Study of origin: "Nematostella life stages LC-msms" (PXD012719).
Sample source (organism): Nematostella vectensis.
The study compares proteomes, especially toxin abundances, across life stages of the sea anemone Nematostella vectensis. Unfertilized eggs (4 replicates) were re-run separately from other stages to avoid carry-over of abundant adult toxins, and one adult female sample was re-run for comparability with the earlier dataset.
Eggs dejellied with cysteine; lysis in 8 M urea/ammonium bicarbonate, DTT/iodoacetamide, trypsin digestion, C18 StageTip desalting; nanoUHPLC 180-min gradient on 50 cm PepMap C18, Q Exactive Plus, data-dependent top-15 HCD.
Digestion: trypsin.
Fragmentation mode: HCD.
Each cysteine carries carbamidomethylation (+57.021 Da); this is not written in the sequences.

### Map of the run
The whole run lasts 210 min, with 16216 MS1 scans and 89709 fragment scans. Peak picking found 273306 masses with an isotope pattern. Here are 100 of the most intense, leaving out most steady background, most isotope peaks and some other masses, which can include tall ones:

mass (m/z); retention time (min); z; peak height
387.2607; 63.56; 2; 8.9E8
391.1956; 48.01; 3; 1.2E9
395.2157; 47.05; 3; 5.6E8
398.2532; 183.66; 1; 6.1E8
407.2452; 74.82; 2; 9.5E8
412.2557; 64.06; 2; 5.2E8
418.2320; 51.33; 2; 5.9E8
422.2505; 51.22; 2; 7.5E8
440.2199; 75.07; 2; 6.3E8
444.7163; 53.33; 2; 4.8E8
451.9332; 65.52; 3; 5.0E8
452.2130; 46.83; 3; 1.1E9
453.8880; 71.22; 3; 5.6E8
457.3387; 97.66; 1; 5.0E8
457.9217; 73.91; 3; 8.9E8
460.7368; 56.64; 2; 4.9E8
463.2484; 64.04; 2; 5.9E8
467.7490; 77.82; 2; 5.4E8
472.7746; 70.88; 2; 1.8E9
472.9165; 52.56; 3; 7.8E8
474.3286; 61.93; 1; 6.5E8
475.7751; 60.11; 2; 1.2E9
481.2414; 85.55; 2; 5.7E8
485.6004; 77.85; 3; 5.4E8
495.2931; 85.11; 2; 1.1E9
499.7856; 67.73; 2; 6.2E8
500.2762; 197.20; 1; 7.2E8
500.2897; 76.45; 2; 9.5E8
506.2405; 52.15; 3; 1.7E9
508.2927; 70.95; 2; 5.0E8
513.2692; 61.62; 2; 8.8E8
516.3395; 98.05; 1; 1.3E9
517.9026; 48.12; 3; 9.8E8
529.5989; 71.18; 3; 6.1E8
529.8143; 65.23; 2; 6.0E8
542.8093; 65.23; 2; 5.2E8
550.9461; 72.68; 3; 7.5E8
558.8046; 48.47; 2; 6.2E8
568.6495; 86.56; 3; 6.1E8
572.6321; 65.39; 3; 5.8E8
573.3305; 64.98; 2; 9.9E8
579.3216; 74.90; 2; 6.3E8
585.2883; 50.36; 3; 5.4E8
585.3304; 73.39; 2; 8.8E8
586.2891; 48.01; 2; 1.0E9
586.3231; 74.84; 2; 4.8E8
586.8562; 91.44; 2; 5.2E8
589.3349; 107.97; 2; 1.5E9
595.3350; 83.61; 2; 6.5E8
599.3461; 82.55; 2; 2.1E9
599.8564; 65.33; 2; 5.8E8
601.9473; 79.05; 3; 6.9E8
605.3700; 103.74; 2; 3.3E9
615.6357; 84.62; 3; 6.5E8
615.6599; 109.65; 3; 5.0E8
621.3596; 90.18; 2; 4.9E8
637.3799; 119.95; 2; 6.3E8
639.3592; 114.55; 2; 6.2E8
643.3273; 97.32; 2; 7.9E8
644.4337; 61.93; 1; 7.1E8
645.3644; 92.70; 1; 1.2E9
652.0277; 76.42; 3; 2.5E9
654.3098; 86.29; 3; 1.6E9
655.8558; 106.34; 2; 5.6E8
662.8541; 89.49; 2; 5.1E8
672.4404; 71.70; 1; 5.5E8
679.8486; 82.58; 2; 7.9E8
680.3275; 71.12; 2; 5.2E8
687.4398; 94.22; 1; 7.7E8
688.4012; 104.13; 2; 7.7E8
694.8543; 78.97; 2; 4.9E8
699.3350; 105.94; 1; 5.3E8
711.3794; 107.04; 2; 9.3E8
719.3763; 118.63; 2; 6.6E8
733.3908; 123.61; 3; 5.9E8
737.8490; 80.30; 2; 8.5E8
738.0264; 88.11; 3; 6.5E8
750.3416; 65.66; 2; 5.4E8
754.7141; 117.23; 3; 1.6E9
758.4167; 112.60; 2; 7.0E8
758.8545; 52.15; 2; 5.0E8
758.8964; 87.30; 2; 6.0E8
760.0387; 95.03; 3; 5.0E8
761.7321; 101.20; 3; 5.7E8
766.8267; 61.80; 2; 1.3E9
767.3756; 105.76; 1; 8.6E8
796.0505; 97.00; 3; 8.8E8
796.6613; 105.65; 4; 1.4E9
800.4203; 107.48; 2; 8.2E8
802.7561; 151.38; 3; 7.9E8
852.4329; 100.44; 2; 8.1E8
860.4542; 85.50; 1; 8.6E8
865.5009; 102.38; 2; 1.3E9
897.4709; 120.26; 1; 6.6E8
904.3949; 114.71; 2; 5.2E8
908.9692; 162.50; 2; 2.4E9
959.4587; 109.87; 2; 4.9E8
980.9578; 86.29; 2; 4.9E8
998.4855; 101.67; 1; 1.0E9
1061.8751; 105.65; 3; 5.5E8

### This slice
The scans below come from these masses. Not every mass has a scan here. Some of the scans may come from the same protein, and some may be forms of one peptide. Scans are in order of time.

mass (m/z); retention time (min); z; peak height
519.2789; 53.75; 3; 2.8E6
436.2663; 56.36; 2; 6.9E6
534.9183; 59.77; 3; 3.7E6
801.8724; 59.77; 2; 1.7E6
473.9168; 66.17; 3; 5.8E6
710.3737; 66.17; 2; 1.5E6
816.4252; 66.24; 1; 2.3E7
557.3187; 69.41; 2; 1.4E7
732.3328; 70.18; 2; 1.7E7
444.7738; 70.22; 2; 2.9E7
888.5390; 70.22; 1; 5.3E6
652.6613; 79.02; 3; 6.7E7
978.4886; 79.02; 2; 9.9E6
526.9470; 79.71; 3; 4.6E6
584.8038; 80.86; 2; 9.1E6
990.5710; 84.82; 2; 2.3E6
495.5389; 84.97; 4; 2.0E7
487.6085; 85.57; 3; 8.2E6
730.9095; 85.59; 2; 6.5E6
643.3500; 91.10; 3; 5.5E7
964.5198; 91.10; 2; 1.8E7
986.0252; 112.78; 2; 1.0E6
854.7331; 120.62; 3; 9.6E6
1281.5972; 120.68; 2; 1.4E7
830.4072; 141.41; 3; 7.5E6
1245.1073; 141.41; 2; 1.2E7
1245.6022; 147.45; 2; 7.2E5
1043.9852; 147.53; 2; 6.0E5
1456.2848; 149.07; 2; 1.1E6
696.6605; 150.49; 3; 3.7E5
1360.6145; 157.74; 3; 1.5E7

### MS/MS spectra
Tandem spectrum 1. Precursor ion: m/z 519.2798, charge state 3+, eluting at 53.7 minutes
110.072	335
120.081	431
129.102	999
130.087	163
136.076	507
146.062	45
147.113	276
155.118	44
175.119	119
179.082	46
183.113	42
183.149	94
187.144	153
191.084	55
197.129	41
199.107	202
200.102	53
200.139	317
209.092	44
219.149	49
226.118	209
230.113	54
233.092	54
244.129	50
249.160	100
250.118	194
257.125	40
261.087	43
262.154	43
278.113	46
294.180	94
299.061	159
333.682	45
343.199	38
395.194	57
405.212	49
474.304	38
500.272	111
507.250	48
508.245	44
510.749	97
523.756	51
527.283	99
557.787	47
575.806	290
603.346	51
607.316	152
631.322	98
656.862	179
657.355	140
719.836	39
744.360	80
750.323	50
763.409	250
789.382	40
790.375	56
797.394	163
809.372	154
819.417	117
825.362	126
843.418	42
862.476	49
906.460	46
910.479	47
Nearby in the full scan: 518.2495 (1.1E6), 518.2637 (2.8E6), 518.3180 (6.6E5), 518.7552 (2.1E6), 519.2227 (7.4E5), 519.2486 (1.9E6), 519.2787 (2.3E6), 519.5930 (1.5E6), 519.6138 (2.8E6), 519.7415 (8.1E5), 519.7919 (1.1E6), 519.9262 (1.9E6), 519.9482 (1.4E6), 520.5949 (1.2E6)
Ions assigned:
| m/z | ion |
|---|---|
| 110.072 | imm H |
| 120.081 | imm F |
| 129.102 | y1-H2O |
| 130.087 | y1-NH3 |
| 147.113 | y1 |
| 226.118 | b2-H2O |
| 244.129 | b2 |
| 294.180 | y2 |
| 343.199 | b3 |
| 405.212 | y3-NH3 |
| 500.272 | y8++ |
| 557.787 | y9++ |
| 607.316 | y10++ |
| 656.862 | y11++ |
| 763.409 | y6 |
| 862.476 | y7 |
Sequence: DKVVDHVNVQQFK [secure, 99%]
Source protein: UTP--glucose-1-phosphate uridylyltransferase (NEMVEDRAFT_v1g178554, A7RIW3)

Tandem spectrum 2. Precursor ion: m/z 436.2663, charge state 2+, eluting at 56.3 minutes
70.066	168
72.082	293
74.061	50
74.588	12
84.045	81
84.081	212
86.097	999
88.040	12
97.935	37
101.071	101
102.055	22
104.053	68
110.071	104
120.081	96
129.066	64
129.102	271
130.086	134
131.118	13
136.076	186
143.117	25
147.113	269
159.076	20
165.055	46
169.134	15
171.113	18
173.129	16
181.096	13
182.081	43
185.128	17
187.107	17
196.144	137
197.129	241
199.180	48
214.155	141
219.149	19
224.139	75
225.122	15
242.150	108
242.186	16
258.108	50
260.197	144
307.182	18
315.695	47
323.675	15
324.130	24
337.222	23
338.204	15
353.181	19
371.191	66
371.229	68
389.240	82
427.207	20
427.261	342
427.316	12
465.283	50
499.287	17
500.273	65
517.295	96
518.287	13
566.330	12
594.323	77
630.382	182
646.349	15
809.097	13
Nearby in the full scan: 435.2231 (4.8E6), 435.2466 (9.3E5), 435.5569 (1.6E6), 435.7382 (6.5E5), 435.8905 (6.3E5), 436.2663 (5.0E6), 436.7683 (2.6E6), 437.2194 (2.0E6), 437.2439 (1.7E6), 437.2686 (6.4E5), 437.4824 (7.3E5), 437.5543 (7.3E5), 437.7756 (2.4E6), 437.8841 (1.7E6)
Ions assigned:
| m/z | ion |
|---|---|
| 84.045 | imm E-H2O |
| 84.081 | imm K-NH3 |
| 86.097 | imm L/I |
| 101.071 | a1 |
| 102.055 | imm E |
| 129.102 | y1-H2O |
| 130.086 | y1-NH3 |
| 147.113 | y1 |
| 214.155 | a2 |
| 224.139 | b2-H2O |
| 225.122 | b2-NH3 |
| 242.150 | b2 |
| 242.186 | y2-H2O |
| 258.108 | int. QE |
| 260.197 | y2 |
| 307.182 | y5-NH3++ |
| 315.695 | y5++ |
| 337.222 | b3-H2O |
| 338.204 | b3-NH3 |
| 353.181 | int. LQE-H2O |
| 371.191 | int. LQE |
| 371.229 | y3-H2O |
| 389.240 | y3 |
| 427.261 | parent-H2O++ |
| 465.283 | b4-H2O |
| 499.287 | y4-H2O |
| 500.273 | y4-NH3 |
| 517.295 | y4 |
| 594.323 | b5-H2O |
| 630.382 | y5 |
Sequence: QILQEIK [uncertain, 50%]; or QLLQELK [uncertain, 50%]
The sequence fits with Ile and with Leu.
Source protein: CLIC N-terminal domain-containing protein (NEMVEDRAFT_v1g242968, A7S5C0)

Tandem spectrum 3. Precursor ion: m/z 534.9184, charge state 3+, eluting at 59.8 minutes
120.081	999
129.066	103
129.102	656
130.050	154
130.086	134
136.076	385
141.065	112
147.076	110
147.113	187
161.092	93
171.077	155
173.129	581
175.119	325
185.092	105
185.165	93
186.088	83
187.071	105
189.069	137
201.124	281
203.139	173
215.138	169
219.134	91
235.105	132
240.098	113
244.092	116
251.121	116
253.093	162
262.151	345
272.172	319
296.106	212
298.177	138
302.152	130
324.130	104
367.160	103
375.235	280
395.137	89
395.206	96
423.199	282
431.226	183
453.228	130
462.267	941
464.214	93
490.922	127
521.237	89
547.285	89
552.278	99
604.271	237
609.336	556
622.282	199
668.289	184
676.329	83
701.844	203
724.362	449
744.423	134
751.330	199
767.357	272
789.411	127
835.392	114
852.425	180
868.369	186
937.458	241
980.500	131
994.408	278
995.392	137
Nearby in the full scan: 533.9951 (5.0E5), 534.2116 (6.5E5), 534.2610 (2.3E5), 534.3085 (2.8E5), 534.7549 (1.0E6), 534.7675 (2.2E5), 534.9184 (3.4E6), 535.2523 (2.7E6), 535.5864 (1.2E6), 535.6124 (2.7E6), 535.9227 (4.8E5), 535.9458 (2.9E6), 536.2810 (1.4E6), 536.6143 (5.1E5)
Ions assigned:
| m/z | ion |
|---|---|
| 120.081 | imm F |
| 136.076 | imm Y |
| 173.129 | int. SL-CO |
| 175.119 | y1 |
| 201.124 | int. SL |
| 244.092 | int. QD |
| 262.151 | y2 |
| 367.160 | b7-H2O++ |
| 375.235 | y3 |
| 462.267 | y4 |
| 464.214 | b4 |
| 521.237 | b5 |
| 604.271 | b6-H2O |
| 609.336 | y5 |
| 622.282 | b6 |
| 724.362 | y6 |
| 751.330 | b7 |
| 835.392 | y7-NH3 |
| 852.425 | y7 |
| 994.408 | b9 |
Sequence: KGDYGTEQDFSLSR [secure, 99%]
Source protein: Peptidase S1 domain-containing protein (NEMVEDRAFT_v1g229125, A7S0M2)
Likely interfering peptide: MGIVDNYEK (2+), giving y1 147.113, b2 189.069, b3 302.152, y5 668.289, y6 767.357, y8 937.458

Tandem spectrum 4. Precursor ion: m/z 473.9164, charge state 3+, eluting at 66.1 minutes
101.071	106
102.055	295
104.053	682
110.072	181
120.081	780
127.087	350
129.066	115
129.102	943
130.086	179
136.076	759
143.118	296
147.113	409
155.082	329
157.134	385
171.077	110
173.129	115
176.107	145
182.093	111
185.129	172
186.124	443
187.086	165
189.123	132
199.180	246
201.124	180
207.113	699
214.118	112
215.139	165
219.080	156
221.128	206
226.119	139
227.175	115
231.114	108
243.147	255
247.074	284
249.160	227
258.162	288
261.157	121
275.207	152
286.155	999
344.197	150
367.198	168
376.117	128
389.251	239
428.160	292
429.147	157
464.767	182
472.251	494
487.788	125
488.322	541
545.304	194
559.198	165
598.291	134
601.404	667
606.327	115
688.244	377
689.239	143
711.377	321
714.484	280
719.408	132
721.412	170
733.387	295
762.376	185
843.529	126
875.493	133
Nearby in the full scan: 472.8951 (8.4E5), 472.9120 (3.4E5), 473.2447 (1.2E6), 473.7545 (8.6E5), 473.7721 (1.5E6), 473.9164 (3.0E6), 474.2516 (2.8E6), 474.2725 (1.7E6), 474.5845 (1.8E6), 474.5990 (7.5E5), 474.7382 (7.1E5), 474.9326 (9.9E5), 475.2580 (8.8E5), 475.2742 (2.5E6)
Ions assigned:
| m/z | ion |
|---|---|
| 101.071 | a1 |
| 102.055 | imm E |
| 104.053 | imm M |
| 129.102 | y1-H2O |
| 130.086 | y1-NH3 |
| 147.113 | y1 |
| 182.093 | b2-H2O |
| 275.207 | y2 |
| 376.117 | int. DME |
| 389.251 | y3 |
| 428.160 | b4-H2O |
| 429.147 | b4-NH3 |
| 487.788 | y8++ |
| 488.322 | y4 |
| 545.304 | y9++ |
| 559.198 | b5-H2O |
| 601.404 | y5 |
| 688.244 | b6-H2O |
| 714.484 | y6 |
| 843.529 | y7 |
Sequence: QAMDMEIIVNKK [secure, 99%]
Source protein: UTP--glucose-1-phosphate uridylyltransferase (NEMVEDRAFT_v1g178554, A7RIW3)

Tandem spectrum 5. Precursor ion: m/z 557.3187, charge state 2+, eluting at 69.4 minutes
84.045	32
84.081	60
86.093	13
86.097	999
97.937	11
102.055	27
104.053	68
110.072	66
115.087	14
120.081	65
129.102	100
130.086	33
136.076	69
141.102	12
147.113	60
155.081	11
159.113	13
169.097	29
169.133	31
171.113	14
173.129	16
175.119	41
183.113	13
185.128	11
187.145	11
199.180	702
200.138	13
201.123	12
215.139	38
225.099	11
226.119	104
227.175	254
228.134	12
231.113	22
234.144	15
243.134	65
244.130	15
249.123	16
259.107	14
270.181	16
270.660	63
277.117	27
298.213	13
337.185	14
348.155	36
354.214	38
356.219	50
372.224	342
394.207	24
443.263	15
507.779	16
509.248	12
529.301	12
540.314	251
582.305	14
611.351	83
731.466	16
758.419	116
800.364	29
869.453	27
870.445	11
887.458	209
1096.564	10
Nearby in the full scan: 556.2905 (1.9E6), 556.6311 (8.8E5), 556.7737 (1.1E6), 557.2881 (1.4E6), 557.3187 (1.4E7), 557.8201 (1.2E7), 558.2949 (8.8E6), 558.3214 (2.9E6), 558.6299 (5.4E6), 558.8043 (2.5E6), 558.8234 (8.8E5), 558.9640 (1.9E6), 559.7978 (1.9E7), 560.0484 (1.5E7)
Ions assigned:
| m/z | ion |
|---|---|
| 84.045 | imm E-H2O |
| 84.081 | imm K-NH3 |
| 86.097 | imm L/I |
| 102.055 | imm E |
| 120.081 | imm F |
| 129.102 | y1-H2O |
| 130.086 | y1-NH3 |
| 141.102 | int. AP-CO |
| 147.113 | y1 |
| 169.097 | int. AP |
| 199.180 | a2 |
| 215.139 | int. IE-CO |
| 226.119 | int. PQ |
| 227.175 | b2 |
| 243.134 | int. IE |
| 249.123 | int. EF-CO |
| 259.107 | int. EF-H2O |
| 270.660 | y5++ |
| 277.117 | int. EF |
| 337.185 | int. APAP |
| 348.155 | int. EFA |
| 354.214 | y3-H2O |
| 356.219 | b3 |
| 372.224 | y3 |
| 394.207 | int. PAPQ |
| 443.263 | y4 |
| 540.314 | y5 |
| 611.351 | y6 |
| 758.419 | y7 |
| 869.453 | y8-H2O |
| 887.458 | y8 |
Sequence: LIEFAPAPQK [secure, 99%]
Source protein: UTP--glucose-1-phosphate uridylyltransferase (NEMVEDRAFT_v1g178554, A7RIW3)

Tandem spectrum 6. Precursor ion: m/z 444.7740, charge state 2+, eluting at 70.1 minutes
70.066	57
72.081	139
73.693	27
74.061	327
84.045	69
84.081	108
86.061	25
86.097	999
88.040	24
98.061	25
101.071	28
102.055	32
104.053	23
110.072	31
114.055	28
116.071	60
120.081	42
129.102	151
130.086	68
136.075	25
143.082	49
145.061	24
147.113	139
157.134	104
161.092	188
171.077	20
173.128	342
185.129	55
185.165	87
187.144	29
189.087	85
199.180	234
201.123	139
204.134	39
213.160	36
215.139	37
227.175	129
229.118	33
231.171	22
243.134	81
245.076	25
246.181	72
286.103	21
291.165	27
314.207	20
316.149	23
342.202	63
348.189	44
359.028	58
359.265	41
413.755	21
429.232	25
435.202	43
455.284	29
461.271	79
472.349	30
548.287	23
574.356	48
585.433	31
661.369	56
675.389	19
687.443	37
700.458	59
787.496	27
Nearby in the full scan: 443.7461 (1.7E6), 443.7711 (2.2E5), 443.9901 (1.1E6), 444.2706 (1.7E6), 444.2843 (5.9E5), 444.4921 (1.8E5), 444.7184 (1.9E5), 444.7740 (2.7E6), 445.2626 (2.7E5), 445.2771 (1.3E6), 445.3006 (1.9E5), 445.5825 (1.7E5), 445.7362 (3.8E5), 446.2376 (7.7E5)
Ions assigned:
| m/z | ion |
|---|---|
| 72.081 | imm V |
| 74.061 | a1 |
| 84.081 | imm K-NH3 |
| 86.097 | imm L/I |
| 88.040 | imm D |
| 129.102 | y1-H2O |
| 130.086 | y1-NH3 |
| 147.113 | y1 |
| 161.092 | a2 |
| 171.077 | b2-H2O |
| 185.165 | int. LV-CO |
| 189.087 | b2 |
| 199.180 | int. LL-CO |
| 201.123 | int. DL-CO |
| 213.160 | int. LV |
| 227.175 | int. LL |
| 229.118 | int. DL |
| 246.181 | y2 |
| 286.103 | b3-H2O |
| 316.149 | int. SDL |
| 342.202 | int. DLL |
| 359.265 | y3 |
| 429.232 | int. SDLL |
| 455.284 | int. DLLL |
| 472.349 | y4 |
| 585.433 | y5 |
| 700.458 | y6 |
| 787.496 | y7 |
Sequence: TSDLLLVK [secure, 99%]
Source protein: UTP--glucose-1-phosphate uridylyltransferase (NEMVEDRAFT_v1g178554, A7RIW3)

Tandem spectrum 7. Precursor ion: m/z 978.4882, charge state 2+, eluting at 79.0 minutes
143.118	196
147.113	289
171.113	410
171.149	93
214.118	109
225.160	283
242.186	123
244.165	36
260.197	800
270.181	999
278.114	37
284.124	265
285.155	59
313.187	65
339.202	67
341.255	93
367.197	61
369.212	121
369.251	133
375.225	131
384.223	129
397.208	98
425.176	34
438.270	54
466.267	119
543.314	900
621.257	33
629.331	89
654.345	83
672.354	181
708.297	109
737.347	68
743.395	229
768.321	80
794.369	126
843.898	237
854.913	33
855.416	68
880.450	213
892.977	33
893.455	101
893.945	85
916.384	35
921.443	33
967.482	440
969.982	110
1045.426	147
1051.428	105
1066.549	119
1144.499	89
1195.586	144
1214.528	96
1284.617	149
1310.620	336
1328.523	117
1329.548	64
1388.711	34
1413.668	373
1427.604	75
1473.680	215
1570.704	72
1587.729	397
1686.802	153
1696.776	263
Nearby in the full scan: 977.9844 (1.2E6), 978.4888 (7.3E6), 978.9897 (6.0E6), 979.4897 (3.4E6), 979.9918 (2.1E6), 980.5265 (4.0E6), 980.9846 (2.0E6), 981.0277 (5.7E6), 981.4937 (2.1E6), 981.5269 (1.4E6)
Ions assigned:
| m/z | ion |
|---|---|
| 143.118 | a2 |
| 147.113 | y1 |
| 171.113 | b2 |
| 214.118 | int. VN |
| 242.186 | a3 |
| 260.197 | y2 |
| 270.181 | b3 |
| 278.114 | int. NY |
| 284.124 | int. PAD |
| 313.187 | int. VVN |
| 341.255 | a4 |
| 369.251 | b4 |
| 375.225 | y3 |
| 397.208 | int. PADI |
| 425.176 | int. SHAE |
| 466.267 | b5-NH3 |
| 543.314 | y5 |
| 629.331 | b6-NH3 |
| 654.345 | y6-H2O |
| 672.354 | y6 |
| 737.347 | y13++ |
| 743.395 | y7 |
| 794.369 | y14++ |
| 843.898 | y15++ |
| 880.450 | y8 |
| 967.482 | y9 |
| 969.982 | parent-NH3++ |
| 1066.549 | y10 |
| 1195.586 | y11 |
| 1284.617 | b12 |
| 1310.620 | y12 |
| 1413.668 | b13 |
| 1473.680 | y13 |
| 1570.704 | y14-NH3 |
| 1587.729 | y14 |
| 1686.802 | y15 |
| 1696.776 | b16 |
Sequence: GLVVNYDEVSHAEPADIK [secure, 99%]
Source protein: UTP--glucose-1-phosphate uridylyltransferase (NEMVEDRAFT_v1g178554, A7RIW3)

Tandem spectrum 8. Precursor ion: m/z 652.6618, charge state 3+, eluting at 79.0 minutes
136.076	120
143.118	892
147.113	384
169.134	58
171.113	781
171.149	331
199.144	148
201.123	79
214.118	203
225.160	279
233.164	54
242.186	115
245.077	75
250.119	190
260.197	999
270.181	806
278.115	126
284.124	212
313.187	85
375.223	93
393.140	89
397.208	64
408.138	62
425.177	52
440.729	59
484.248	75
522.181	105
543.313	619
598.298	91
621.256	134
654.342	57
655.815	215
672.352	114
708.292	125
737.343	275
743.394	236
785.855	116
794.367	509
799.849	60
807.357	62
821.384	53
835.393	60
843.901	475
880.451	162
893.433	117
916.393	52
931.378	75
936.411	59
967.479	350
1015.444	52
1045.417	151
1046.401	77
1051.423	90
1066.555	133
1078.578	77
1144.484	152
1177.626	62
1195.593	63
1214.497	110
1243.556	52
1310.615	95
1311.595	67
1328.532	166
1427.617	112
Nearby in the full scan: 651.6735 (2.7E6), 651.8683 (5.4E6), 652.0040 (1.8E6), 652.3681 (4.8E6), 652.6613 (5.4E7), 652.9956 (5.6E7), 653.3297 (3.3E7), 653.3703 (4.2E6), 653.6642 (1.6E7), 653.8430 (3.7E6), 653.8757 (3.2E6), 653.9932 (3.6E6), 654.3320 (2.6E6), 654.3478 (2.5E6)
Same neutral mass as scan 7, in a different charge state and at about the same time. Recurring here: scan 7's y8, y9, y10, y11, y12, y13++, y14++ and y15++.
Ions assigned:
| m/z | ion |
|---|---|
| 136.076 | imm Y |
| 143.118 | a2 |
| 147.113 | y1 |
| 171.113 | b2 |
| 171.149 | int. VV-CO |
| 199.144 | int. VV |
| 214.118 | int. VN |
| 242.186 | a3 |
| 245.077 | int. DE |
| 250.119 | int. NY-CO |
| 260.197 | y2 |
| 270.181 | b3 |
| 278.115 | int. NY |
| 284.124 | int. PAD |
| 313.187 | int. VVN |
| 375.223 | y3 |
| 393.140 | int. NYD |
| 397.208 | int. PADI |
| 408.138 | int. YDE |
| 425.177 | int. SHAE |
| 440.729 | y8++ |
| 484.248 | y9++ |
| 522.181 | int. NYDE |
| 543.313 | y5 |
| 598.298 | y11++ |
| 654.342 | y6-H2O |
| 655.815 | y12++ |
| 672.352 | y6 |
| 737.343 | y13++ |
| 743.394 | y7 |
| 785.855 | y14-NH3++ |
| 794.367 | y14++ |
| 835.393 | y15-NH3++ |
| 843.901 | y15++ |
| 880.451 | y8 |
| 893.433 | y16++ |
| 967.479 | y9 |
| 1066.555 | y10 |
| 1195.593 | y11 |
| 1310.615 | y12 |
Sequence: GLVVNYDEVSHAEPADIK [secure, 99%]
Source protein: UTP--glucose-1-phosphate uridylyltransferase (NEMVEDRAFT_v1g178554, A7RIW3)

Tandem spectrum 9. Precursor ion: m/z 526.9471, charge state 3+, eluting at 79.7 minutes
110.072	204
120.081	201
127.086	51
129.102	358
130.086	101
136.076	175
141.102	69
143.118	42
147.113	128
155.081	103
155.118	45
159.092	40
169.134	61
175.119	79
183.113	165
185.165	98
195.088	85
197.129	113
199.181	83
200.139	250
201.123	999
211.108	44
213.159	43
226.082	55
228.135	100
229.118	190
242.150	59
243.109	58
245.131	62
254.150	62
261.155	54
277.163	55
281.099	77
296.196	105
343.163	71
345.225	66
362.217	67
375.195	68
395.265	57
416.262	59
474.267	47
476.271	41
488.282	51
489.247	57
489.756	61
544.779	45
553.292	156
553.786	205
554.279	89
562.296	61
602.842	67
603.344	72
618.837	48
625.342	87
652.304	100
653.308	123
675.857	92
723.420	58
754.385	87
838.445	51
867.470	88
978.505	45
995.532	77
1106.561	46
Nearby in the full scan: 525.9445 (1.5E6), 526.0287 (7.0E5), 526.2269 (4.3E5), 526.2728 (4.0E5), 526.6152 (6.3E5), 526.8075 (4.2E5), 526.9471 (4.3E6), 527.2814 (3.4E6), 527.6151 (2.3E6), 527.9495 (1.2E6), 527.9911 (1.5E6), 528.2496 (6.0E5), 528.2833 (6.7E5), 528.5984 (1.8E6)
Ions assigned:
| m/z | ion |
|---|---|
| 110.072 | imm H |
| 129.102 | y1-H2O |
| 130.086 | y1-NH3 |
| 147.113 | y1 |
| 200.139 | int. LN-CO |
| 201.123 | a2 |
| 211.108 | b2-H2O |
| 228.135 | int. LN |
| 229.118 | b2 |
| 242.150 | int. IQ |
| 261.155 | y2 |
| 343.163 | b3 |
| 375.195 | y3 |
| 488.282 | y4 |
| 489.756 | y8-NH3++ |
| 553.292 | y9-H2O++ |
| 553.786 | y9-NH3++ |
| 562.296 | y9++ |
| 618.837 | y10++ |
| 625.342 | y5 |
| 675.857 | y11++ |
| 754.385 | y6 |
| 867.470 | y7 |
| 978.505 | y8-NH3 |
| 995.532 | y8 |
| 1106.561 | y9-NH3 |
Sequence: DLNIQQIEHLNNK [secure, 99%]
Source protein: UTP--glucose-1-phosphate uridylyltransferase (NEMVEDRAFT_v1g178554, A7RIW3)

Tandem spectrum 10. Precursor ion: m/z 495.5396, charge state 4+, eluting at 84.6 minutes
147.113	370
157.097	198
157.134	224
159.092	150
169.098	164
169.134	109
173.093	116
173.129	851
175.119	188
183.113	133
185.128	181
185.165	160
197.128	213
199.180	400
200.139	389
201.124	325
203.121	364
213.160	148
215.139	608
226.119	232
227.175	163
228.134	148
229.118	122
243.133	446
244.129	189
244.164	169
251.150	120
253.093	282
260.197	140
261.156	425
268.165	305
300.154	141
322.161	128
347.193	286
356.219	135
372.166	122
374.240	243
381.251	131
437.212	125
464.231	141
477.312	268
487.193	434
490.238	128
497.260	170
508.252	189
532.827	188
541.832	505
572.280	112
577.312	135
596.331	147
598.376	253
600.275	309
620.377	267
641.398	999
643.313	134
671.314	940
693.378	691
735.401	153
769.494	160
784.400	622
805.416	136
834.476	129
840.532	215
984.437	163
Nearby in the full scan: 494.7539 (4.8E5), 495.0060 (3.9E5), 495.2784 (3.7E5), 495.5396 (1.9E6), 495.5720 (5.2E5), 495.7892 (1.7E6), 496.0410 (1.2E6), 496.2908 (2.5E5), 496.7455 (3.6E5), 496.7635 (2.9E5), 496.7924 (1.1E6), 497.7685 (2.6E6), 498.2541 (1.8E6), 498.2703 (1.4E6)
Ions assigned:
| m/z | ion |
|---|---|
| 147.113 | y1 |
| 244.129 | y2-NH3 |
| 261.156 | y2 |
| 268.165 | int. PAV |
| 300.154 | int. DIA |
| 356.219 | int. LIE |
| 372.166 | b3 |
| 374.240 | y3 |
| 381.251 | int. PAVI |
| 437.212 | int. AHDI |
| 477.312 | y9++ |
| 487.193 | b4 |
| 532.827 | y10-H2O++ |
| 541.832 | y10++ |
| 572.280 | a5 |
| 598.376 | y11++ |
| 600.275 | b5 |
| 641.398 | y6 |
| 671.314 | b6 |
| 769.494 | y7 |
| 784.400 | b7 |
| 840.532 | y8 |
Sequence: YAHDIALIELAKPAVINK [secure, 99%]
Source protein: Peptidase S1 domain-containing protein (NEMVEDRAFT_v1g229125, A7S0M2)

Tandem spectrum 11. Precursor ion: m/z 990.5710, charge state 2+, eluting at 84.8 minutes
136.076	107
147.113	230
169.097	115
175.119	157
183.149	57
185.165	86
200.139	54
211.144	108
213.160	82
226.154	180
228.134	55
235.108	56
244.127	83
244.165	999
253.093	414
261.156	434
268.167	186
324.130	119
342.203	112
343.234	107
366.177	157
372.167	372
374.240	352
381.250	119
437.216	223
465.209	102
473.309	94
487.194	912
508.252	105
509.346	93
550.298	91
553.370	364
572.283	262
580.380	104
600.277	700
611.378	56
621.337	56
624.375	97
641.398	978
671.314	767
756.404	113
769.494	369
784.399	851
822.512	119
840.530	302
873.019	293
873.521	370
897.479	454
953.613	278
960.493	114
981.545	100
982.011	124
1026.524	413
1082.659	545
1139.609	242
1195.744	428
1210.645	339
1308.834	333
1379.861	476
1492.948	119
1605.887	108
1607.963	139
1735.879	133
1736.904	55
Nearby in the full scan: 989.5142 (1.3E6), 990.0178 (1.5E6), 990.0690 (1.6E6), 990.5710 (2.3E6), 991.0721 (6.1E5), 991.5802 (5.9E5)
Ions assigned:
| m/z | ion |
|---|---|
| 136.076 | imm Y |
| 147.113 | y1 |
| 169.097 | int. PA |
| 185.165 | int. VI-CO |
| 200.139 | int. AK |
| 213.160 | int. VI |
| 226.154 | int. KP |
| 228.134 | int. IN |
| 235.108 | b2 |
| 244.127 | y2-NH3 |
| 253.093 | int. HD |
| 261.156 | y2 |
| 268.167 | int. PAV |
| 324.130 | int. AHD |
| 366.177 | int. HDI |
| 372.167 | b3 |
| 374.240 | y3 |
| 381.250 | int. PAVI |
| 437.216 | int. AHDI |
| 473.309 | y4 |
| 487.194 | b4 |
| 572.283 | a5 |
| 600.277 | b5 |
| 624.375 | y6-NH3 |
| 641.398 | y6 |
| 671.314 | b6 |
| 756.404 | a7 |
| 769.494 | y7 |
| 784.399 | b7 |
| 840.530 | y8 |
| 873.019 | y16++ |
| 873.521 | y16++ isotope |
| 897.479 | b8 |
| 953.613 | y9 |
| 1026.524 | b9 |
| 1082.659 | y10 |
| 1139.609 | b10 |
| 1195.744 | y11 |
| 1210.645 | b11 |
| 1308.834 | y12 |
| 1379.861 | y13 |
| 1492.948 | y14 |
| 1605.887 | b15 |
| 1607.963 | y15 |
Sequence: YAHDIALIELAKPAVINK as its M+1 isotope [secure, 99%]
Source protein: Peptidase S1 domain-containing protein (NEMVEDRAFT_v1g229125, A7S0M2)

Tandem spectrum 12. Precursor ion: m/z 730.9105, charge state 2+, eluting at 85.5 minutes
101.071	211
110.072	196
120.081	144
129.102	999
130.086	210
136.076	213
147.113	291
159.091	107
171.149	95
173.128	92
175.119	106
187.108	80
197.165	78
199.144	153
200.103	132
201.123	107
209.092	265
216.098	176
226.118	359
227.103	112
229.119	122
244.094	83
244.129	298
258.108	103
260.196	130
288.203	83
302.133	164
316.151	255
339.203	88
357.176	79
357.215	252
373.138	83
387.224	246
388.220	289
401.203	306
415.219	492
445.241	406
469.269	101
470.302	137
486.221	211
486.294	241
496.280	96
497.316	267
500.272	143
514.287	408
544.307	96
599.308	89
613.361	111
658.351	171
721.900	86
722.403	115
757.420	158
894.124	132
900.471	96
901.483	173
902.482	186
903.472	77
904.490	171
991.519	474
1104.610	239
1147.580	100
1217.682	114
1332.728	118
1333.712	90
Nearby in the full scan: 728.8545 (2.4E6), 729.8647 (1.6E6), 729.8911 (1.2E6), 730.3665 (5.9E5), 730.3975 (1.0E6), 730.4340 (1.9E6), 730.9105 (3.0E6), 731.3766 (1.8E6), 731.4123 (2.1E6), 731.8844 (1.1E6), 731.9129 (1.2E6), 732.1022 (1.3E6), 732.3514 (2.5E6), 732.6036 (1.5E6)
Ions assigned:
| m/z | ion |
|---|---|
| 120.081 | imm F |
| 129.102 | y1-H2O |
| 130.086 | y1-NH3 |
| 147.113 | y1 |
| 226.118 | b2-H2O |
| 227.103 | b2-NH3 |
| 244.129 | b2 |
| 339.203 | b3-H2O |
| 357.215 | b3 |
| 388.220 | y4 |
| 445.241 | y5 |
| 470.302 | b4 |
| 500.272 | b9-NH3++ |
| 544.307 | y6 |
| 658.351 | y7 |
| 721.900 | parent-H2O++ |
| 722.403 | parent-NH3++ |
| 757.420 | y8 |
| 900.471 | b8-NH3 |
| 904.490 | y9 |
| 991.519 | y10 |
| 1104.610 | y11 |
| 1217.682 | y12 |
| 1332.728 | y13 |
Sequence: KDILSFVNVGPGSK [secure, 99%]
Source protein: CLIC N-terminal domain-containing protein (NEMVEDRAFT_v1g242968, A7S5C0)

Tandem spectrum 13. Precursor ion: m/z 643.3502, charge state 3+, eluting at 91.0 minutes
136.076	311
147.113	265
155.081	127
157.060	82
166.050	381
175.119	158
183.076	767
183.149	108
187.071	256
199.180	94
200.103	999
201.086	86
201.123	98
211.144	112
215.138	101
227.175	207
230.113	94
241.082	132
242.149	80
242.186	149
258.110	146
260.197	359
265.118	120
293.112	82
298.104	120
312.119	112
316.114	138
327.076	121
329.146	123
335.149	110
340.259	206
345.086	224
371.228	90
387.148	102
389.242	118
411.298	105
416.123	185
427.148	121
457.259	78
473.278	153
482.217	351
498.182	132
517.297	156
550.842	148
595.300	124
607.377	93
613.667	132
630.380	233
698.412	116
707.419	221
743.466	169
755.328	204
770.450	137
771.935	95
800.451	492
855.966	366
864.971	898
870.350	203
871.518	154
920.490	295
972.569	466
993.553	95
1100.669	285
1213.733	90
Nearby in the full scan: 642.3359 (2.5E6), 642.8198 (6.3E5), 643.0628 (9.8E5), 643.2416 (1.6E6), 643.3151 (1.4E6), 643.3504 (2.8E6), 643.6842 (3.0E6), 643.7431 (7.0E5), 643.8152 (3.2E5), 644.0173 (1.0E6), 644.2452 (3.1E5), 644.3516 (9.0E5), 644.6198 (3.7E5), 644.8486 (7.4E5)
Ions assigned:
| m/z | ion |
|---|---|
| 147.113 | y1 |
| 183.076 | b2-NH3 |
| 187.071 | int. EG |
| 199.180 | int. LL-CO |
| 200.103 | b2 |
| 201.086 | int. EA |
| 227.175 | int. LL |
| 230.113 | int. TQ |
| 242.149 | int. QL |
| 242.186 | y2-H2O |
| 258.110 | int. QE |
| 260.197 | y2 |
| 298.104 | int. EGE-H2O |
| 312.119 | b3-NH3 |
| 316.114 | int. EGE |
| 329.146 | b3 |
| 371.228 | y3-H2O |
| 387.148 | int. GEEA |
| 389.242 | y3 |
| 498.182 | b5-NH3 |
| 517.297 | y4 |
| 550.842 | y9++ |
| 607.377 | y10++ |
| 630.380 | y5 |
| 698.412 | y12-H2O++ |
| 707.419 | y12++ |
| 743.466 | y6 |
| 771.935 | y13++ |
| 800.451 | y14++ |
| 855.966 | y15-H2O++ |
| 864.971 | y15++ |
| 871.518 | y7 |
| 920.490 | y16-NH3++ |
| 972.569 | y8 |
| 1100.669 | y9 |
Sequence: AQEGEEALKTQLLQELK [secure, 99%]
Source protein: CLIC N-terminal domain-containing protein (NEMVEDRAFT_v1g242968, A7S5C0)

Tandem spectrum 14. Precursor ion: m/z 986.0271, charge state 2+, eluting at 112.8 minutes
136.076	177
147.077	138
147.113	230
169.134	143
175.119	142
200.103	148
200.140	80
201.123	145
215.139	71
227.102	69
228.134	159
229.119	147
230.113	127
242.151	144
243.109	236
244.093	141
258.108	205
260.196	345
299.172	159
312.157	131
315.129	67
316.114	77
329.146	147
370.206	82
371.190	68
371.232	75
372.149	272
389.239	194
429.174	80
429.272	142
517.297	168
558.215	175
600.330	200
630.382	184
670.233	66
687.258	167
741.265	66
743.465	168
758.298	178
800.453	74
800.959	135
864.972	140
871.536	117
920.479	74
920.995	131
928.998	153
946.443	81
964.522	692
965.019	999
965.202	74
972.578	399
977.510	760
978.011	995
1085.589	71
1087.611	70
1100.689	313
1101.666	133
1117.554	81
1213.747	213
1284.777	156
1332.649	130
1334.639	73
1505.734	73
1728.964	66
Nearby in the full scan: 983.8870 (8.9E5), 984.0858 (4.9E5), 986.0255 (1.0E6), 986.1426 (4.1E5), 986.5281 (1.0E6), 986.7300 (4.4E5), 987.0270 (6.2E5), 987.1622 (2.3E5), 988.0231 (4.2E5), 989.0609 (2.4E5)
Compared with scan 13, the neutral mass is about 43.01 Da heavier. Recurring here: scan 13's y3, y4, y5, y6, y7, y8, y14++ and y15++. Moved by the same mass: scan 13's b2 to 243.109, b3 to 372.149.
Ions assigned:
| m/z | ion |
|---|---|
| 147.113 | y1 |
| 230.113 | int. TQ |
| 242.151 | int. QL |
| 243.109 | b2 |
| 258.108 | int. QE |
| 260.196 | y2 |
| 315.129 | int. QEG |
| 316.114 | int. EGE |
| 371.190 | int. LQE |
| 371.232 | y3-H2O |
| 372.149 | b3 |
| 389.239 | y3 |
| 429.174 | b4 |
| 517.297 | y4 |
| 558.215 | b5 |
| 630.382 | y5 |
| 670.233 | b6-NH3 |
| 687.258 | b6 |
| 741.265 | b7-NH3 |
| 743.465 | y6 |
| 758.298 | b7 |
| 800.453 | y14++ |
| 800.959 | y14++ isotope |
| 864.972 | y15++ |
| 871.536 | y7 |
| 920.479 | y16-NH3++ |
| 928.998 | y16++ |
| 972.578 | y8 |
| 977.510 | parent-NH3++ |
| 978.011 | parent-NH3++ isotope |
| 1213.747 | y10 |
| 1284.777 | y11 |
| 1728.964 | y15 |
Sequence: [+43.0058]-AQEGEEALKTQLLQELK [probable, 90%]
Source protein: CLIC N-terminal domain-containing protein (NEMVEDRAFT_v1g242968, A7S5C0)

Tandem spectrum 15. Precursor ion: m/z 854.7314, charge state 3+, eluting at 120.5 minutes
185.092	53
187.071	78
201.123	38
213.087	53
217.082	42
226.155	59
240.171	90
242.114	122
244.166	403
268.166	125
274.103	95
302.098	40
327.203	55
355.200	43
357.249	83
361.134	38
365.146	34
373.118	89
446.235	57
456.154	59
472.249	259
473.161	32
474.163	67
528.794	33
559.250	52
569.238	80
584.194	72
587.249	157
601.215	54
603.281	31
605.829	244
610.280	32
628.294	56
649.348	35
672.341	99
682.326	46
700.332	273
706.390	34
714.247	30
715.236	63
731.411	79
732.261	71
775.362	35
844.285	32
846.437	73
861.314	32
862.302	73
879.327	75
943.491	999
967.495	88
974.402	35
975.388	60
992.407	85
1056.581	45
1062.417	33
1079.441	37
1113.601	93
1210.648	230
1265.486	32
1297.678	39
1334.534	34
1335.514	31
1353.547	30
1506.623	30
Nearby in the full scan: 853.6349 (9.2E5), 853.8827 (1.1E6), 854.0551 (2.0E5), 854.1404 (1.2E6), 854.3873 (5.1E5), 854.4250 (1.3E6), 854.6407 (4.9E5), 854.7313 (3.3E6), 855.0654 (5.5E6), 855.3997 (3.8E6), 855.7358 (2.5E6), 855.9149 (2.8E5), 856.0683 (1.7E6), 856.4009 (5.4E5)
Ions assigned:
| m/z | ion |
|---|---|
| 185.092 | int. SP |
| 187.071 | int. GE |
| 201.123 | int. LS |
| 213.087 | int. PD |
| 217.082 | int. ES |
| 226.155 | y2-H2O |
| 242.114 | int. SPG |
| 244.166 | y2 |
| 268.166 | int. PGL |
| 274.103 | a3 |
| 302.098 | b3 |
| 355.200 | int. SPGL |
| 357.249 | y3 |
| 361.134 | int. SGES |
| 373.118 | int. PDC |
| 472.249 | y8++ |
| 473.161 | b5 |
| 474.163 | int. PDCT |
| 528.794 | y9++ |
| 584.194 | b6-NH3 |
| 587.249 | int. PDCTL |
| 601.215 | b6 |
| 605.829 | y11++ |
| 649.348 | y12++ |
| 700.332 | int. PDCTLL |
| 714.247 | b7-H2O |
| 715.236 | b7-NH3 |
| 731.411 | y6 |
| 732.261 | b7 |
| 846.437 | y7 |
| 861.314 | b8-H2O |
| 862.302 | b8-NH3 |
| 879.327 | b8 |
| 943.491 | y8 |
| 974.402 | b9-H2O |
| 975.388 | b9-NH3 |
| 992.407 | b9 |
| 1056.581 | y9 |
| 1062.417 | b10-NH3 |
| 1079.441 | b10 |
| 1113.601 | y10 |
| 1210.648 | y11 |
| 1297.678 | y12 |
| 1334.534 | b13-H2O |
| 1335.514 | b13-NH3 |
| 1506.623 | b15 |
Sequence: DGEGNQMFLSGESPGLPDCTLLPK [secure, 99%]
Source protein: CLIC N-terminal domain-containing protein (NEMVEDRAFT_v1g242968, A7S5C0)

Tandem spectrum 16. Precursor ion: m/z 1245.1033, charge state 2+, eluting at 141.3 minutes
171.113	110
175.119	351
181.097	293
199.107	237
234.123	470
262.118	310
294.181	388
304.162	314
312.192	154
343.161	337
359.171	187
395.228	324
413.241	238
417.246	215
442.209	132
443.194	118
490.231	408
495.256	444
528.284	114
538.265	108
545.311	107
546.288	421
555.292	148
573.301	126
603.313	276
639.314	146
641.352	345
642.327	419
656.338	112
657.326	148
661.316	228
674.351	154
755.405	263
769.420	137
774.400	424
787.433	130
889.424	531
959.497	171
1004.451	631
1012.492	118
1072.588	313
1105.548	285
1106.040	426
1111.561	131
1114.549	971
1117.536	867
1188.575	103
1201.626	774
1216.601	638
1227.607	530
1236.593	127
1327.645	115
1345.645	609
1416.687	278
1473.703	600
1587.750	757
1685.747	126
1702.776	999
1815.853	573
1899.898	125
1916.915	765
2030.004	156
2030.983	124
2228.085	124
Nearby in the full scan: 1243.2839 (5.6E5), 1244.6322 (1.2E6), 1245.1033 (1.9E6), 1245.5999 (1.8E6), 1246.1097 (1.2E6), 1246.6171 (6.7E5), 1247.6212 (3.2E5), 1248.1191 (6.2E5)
Ions assigned:
| m/z | ion |
|---|---|
| 171.113 | int. PT-CO |
| 175.119 | y1 |
| 181.097 | int. PT-H2O |
| 199.107 | int. PT |
| 234.123 | a2 |
| 262.118 | b2 |
| 294.181 | int. PTL-H2O |
| 304.162 | y2 |
| 312.192 | int. PTL |
| 343.161 | int. LDN |
| 359.171 | b3 |
| 413.241 | int. PTLT |
| 417.246 | y3 |
| 442.209 | b4-H2O |
| 443.194 | b4-NH3 |
| 528.284 | y4-H2O |
| 545.311 | a5 |
| 546.288 | y4 |
| 555.292 | b5-H2O |
| 573.301 | b5 |
| 641.352 | int. PTLTLD |
| 656.338 | b6-H2O |
| 657.326 | b6-NH3 |
| 661.316 | y5 |
| 674.351 | b6 |
| 769.420 | b7-H2O |
| 774.400 | y6 |
| 787.433 | b7 |
| 889.424 | y7 |
| 1004.451 | y8 |
| 1105.548 | y20-H2O++ |
| 1106.040 | y20-NH3++ |
| 1114.549 | y20++ |
| 1117.536 | y9 |
| 1216.601 | y10 |
| 1236.593 | parent-NH3++ |
| 1327.645 | y11-H2O |
| 1345.645 | y11 |
| 1416.687 | y12 |
| 1473.703 | y13 |
| 1587.750 | y14 |
| 1685.747 | y15-NH3 |
| 1702.776 | y15 |
| 1815.853 | y16 |
| 1899.898 | y17-NH3 |
| 1916.915 | y17 |
| 2030.004 | y18 |
| 2228.085 | y20 |
Sequence: NFPTLTLDNGAEVLDDLDEIER [secure, 99%]
Source protein: CLIC N-terminal domain-containing protein (NEMVEDRAFT_v1g242968, A7S5C0)

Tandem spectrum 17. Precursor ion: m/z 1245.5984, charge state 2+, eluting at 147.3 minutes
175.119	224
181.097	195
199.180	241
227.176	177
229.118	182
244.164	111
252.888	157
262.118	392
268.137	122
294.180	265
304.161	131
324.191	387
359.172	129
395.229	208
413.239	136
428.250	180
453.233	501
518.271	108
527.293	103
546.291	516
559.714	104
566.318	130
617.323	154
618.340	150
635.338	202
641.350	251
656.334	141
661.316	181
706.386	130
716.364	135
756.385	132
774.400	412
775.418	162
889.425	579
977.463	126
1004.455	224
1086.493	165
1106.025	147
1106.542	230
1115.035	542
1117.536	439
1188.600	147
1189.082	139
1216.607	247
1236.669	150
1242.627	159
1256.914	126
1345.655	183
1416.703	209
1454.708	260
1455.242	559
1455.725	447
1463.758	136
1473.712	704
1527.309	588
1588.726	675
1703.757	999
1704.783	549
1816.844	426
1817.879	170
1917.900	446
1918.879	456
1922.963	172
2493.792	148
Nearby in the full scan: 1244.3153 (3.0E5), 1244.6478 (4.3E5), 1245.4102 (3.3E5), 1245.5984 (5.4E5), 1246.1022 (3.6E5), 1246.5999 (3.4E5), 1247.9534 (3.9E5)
Relative to scan 16, this peptide measures about 0.99 Da heavier. Shared peaks include that scan's y6, y7, y8, y9, y10, y11, y12 and y13. Shifted by that mass, divided by the ion's charge: that scan's y14 to 1588.726, y15 to 1703.757, y16 to 1816.844, y17 to 1917.900, y20++ to 1115.035.
Ions assigned:
| m/z | ion |
|---|---|
| 175.119 | y1 |
| 229.118 | int. LD |
| 262.118 | b2 |
| 304.161 | y2 |
| 359.172 | b3 |
| 413.239 | int. PTLT |
| 546.291 | y4 |
| 641.350 | int. PTLTLD |
| 656.334 | b6-H2O |
| 661.316 | y5 |
| 756.385 | y6-H2O |
| 774.400 | y6 |
| 889.425 | y7 |
| 1004.455 | y8 |
| 1106.025 | y20-H2O++ |
| 1106.542 | y20-NH3++ |
| 1115.035 | y20++ |
| 1117.536 | y9 |
| 1216.607 | y10 |
| 1345.655 | y11 |
| 1416.703 | y12 |
| 1473.712 | y13 |
| 1588.726 | y14 |
| 1703.757 | y15 |
| 1816.844 | y16 |
| 1917.900 | y17 |
Sequence: NFPTLTLDN[+0.9840]GAEVLDDLDEIER [secure, 99%]
Source protein: CLIC N-terminal domain-containing protein (NEMVEDRAFT_v1g242968, A7S5C0)

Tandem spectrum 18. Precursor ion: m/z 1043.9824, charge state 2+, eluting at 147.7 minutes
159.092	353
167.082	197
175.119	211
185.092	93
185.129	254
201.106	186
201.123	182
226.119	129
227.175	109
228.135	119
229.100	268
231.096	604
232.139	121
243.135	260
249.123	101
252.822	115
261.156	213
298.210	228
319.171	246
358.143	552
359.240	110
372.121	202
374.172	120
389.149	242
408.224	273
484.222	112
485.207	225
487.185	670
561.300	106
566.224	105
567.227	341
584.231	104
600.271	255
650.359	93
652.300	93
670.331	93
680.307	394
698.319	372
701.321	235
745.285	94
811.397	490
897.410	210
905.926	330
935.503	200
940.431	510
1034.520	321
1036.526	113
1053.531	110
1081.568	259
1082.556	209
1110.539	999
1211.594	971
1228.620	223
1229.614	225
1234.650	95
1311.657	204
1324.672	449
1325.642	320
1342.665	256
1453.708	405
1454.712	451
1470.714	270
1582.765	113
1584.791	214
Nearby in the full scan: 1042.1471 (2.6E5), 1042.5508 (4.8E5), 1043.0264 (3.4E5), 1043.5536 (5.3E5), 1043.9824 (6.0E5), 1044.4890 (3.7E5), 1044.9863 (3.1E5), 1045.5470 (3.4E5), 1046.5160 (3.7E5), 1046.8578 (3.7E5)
Ions assigned:
| m/z | ion |
|---|---|
| 175.119 | y1 |
| 232.139 | y2 |
| 249.123 | a2 |
| 319.171 | y3 |
| 358.143 | int. PME |
| 374.172 | b3 |
| 487.185 | int. PMEE |
| 561.300 | y5 |
| 600.271 | int. PMEEL |
| 701.321 | int. PMEELT |
| 745.285 | b6-H2O |
| 811.397 | y7 |
| 897.410 | y16-NH3++ |
| 905.926 | y16++ |
| 940.431 | y8 |
| 1053.531 | y9 |
| 1110.539 | y10 |
| 1211.594 | y11 |
| 1324.672 | y12 |
| 1453.708 | y13 |
| 1454.712 | y13 isotope |
| 1582.765 | y14 |
Sequence: EFPMEELTGIESYLESGR [secure, 99%]
Source protein: CLIC N-terminal domain-containing protein (NEMVEDRAFT_v1g242968, A7S5C0)

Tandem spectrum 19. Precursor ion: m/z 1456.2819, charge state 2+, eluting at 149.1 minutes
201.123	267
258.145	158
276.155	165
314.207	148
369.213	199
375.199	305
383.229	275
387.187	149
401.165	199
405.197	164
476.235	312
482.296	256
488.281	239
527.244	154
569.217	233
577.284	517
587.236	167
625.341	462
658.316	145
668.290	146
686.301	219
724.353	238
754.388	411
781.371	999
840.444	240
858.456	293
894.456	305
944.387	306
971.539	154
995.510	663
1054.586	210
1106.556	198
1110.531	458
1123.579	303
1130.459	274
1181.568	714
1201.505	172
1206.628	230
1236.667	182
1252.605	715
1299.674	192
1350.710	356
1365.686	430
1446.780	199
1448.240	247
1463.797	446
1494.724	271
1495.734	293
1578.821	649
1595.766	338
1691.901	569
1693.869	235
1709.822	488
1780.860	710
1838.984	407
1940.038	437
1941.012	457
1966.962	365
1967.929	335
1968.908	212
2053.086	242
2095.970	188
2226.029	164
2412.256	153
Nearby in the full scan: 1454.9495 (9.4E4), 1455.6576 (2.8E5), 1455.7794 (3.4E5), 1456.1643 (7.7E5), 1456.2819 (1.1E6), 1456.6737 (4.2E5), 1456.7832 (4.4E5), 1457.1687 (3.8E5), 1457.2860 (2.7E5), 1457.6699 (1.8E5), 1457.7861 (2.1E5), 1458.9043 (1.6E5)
Ions assigned:
| m/z | ion |
|---|---|
| 201.123 | b2 |
| 314.207 | b3 |
| 375.199 | y3 |
| 383.229 | b4-H2O |
| 482.296 | b5-H2O |
| 488.281 | y4 |
| 625.341 | y5 |
| 754.388 | y6 |
| 840.444 | b8-H2O |
| 858.456 | b8 |
| 971.539 | b9 |
| 1054.586 | b10-H2O |
| 1106.556 | y9-NH3 |
| 1123.579 | y9 |
| 1236.667 | y10 |
| 1350.710 | y11 |
| 1446.780 | parent-H2O++ |
| 1463.797 | y12 |
| 1578.821 | y13 |
| 1691.901 | y14 |
| 1838.984 | y15 |
| 1940.038 | y16 |
| 2053.086 | y17 |
Sequence: SLISVTQELTFLDLNIQQIEHLNNK as its M+1 isotope [secure, 99%]
Source protein: UTP--glucose-1-phosphate uridylyltransferase (NEMVEDRAFT_v1g178554, A7RIW3)

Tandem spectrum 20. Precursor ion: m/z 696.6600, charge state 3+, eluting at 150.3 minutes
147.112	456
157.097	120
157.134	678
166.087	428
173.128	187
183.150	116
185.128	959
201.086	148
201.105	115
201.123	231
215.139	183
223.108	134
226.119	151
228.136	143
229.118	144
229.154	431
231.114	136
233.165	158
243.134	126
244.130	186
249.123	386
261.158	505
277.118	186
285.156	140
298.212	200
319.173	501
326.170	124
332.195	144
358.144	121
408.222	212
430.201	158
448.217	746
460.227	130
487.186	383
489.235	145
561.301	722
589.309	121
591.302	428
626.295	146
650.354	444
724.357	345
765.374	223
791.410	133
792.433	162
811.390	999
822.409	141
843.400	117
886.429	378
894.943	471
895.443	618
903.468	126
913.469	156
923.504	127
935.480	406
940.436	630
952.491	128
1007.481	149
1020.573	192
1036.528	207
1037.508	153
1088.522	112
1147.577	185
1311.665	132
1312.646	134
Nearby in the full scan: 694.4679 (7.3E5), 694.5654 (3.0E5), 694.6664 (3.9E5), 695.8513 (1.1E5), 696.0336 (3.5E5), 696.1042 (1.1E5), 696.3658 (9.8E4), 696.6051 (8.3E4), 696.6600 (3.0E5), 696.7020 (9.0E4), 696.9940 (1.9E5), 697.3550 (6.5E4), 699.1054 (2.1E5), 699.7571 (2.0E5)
Ions assigned:
| m/z | ion |
|---|---|
| 249.123 | a2 |
| 277.118 | b2 |
| 319.173 | y3 |
| 358.144 | int. PME |
| 430.201 | y4-H2O |
| 448.217 | y4 |
| 487.186 | int. PMEE |
| 561.301 | y5 |
| 724.357 | y6 |
| 811.390 | y7 |
| 940.436 | y8 |
Sequence: EFPMEELTGIESYLESGR as its M+1 isotope [probable, 90%]
Source protein: CLIC N-terminal domain-containing protein (NEMVEDRAFT_v1g242968, A7S5C0)

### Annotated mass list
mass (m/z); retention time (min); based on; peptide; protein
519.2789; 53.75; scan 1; DKVVDHVNVQQFK; UTP--glucose-1-phosphate uridylyltransferase (A7RIW3)
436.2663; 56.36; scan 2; QILQEIK (I or L uncertain); CLIC N-terminal domain-containing protein (A7S5C0)
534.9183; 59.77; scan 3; KGDYGTEQDFSLSR; Peptidase S1 domain-containing protein (A7S0M2)
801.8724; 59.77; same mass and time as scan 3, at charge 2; KGDYGTEQDFSLSR; Peptidase S1 domain-containing protein (A7S0M2)
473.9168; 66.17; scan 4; QAMDMEIIVNKK; UTP--glucose-1-phosphate uridylyltransferase (A7RIW3)
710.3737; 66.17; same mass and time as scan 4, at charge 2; QAMDMEIIVNKK; UTP--glucose-1-phosphate uridylyltransferase (A7RIW3)
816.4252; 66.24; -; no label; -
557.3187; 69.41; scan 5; LIEFAPAPQK; UTP--glucose-1-phosphate uridylyltransferase (A7RIW3)
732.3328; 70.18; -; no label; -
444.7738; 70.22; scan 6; TSDLLLVK; UTP--glucose-1-phosphate uridylyltransferase (A7RIW3)
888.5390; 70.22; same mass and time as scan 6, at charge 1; TSDLLLVK; UTP--glucose-1-phosphate uridylyltransferase (A7RIW3)
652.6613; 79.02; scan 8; GLVVNYDEVSHAEPADIK; UTP--glucose-1-phosphate uridylyltransferase (A7RIW3)
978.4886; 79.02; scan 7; GLVVNYDEVSHAEPADIK; UTP--glucose-1-phosphate uridylyltransferase (A7RIW3)
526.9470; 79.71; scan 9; DLNIQQIEHLNNK; UTP--glucose-1-phosphate uridylyltransferase (A7RIW3)
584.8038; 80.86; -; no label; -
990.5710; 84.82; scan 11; YAHDIALIELAKPAVINK as its M+1 isotope; Peptidase S1 domain-containing protein (A7S0M2)
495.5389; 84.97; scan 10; YAHDIALIELAKPAVINK; Peptidase S1 domain-containing protein (A7S0M2)
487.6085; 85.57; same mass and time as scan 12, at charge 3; KDILSFVNVGPGSK; CLIC N-terminal domain-containing protein (A7S5C0)
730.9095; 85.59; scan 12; KDILSFVNVGPGSK; CLIC N-terminal domain-containing protein (A7S5C0)
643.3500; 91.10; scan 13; AQEGEEALKTQLLQELK; CLIC N-terminal domain-containing protein (A7S5C0)
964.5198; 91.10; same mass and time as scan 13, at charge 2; AQEGEEALKTQLLQELK; CLIC N-terminal domain-containing protein (A7S5C0)
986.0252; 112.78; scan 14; [+43.0058]-AQEGEEALKTQLLQELK; CLIC N-terminal domain-containing protein (A7S5C0)
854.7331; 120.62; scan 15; DGEGNQMFLSGESPGLPDCTLLPK; CLIC N-terminal domain-containing protein (A7S5C0)
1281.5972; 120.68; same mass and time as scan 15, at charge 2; DGEGNQMFLSGESPGLPDCTLLPK; CLIC N-terminal domain-containing protein (A7S5C0)
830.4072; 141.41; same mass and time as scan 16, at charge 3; NFPTLTLDNGAEVLDDLDEIER; CLIC N-terminal domain-containing protein (A7S5C0)
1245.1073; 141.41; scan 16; NFPTLTLDNGAEVLDDLDEIER; CLIC N-terminal domain-containing protein (A7S5C0)
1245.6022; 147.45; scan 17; NFPTLTLDN[+0.9840]GAEVLDDLDEIER; CLIC N-terminal domain-containing protein (A7S5C0)
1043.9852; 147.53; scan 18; EFPMEELTGIESYLESGR; CLIC N-terminal domain-containing protein (A7S5C0)
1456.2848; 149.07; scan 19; SLISVTQELTFLDLNIQQIEHLNNK as its M+1 isotope; UTP--glucose-1-phosphate uridylyltransferase (A7RIW3)
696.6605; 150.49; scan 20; EFPMEELTGIESYLESGR as its M+1 isotope; CLIC N-terminal domain-containing protein (A7S5C0)
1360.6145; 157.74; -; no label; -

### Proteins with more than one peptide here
- Scans 1, 4, 5, 6, 7, 8, 9 and 19: 7 peptides of UTP--glucose-1-phosphate uridylyltransferase (NEMVEDRAFT_v1g178554, A7RIW3). These scans cover residues 5-17, 35-44, 80-97, 123-147, 338-349 and 390-397 of its 500 residues.
- Scans 2, 12, 13, 14, 15, 16, 17, 18 and 20: 6 peptides of CLIC N-terminal domain-containing protein (NEMVEDRAFT_v1g242968, A7S5C0). These scans cover residues 64-85, 105-118, 131-147, 161-184 and 197-214 of its 253 residues.
- Scans 3, 10 and 11: 2 peptides of Peptidase S1 domain-containing protein (NEMVEDRAFT_v1g229125, A7S0M2). These scans cover residues 46-59 and 72-89 of its 218 residues.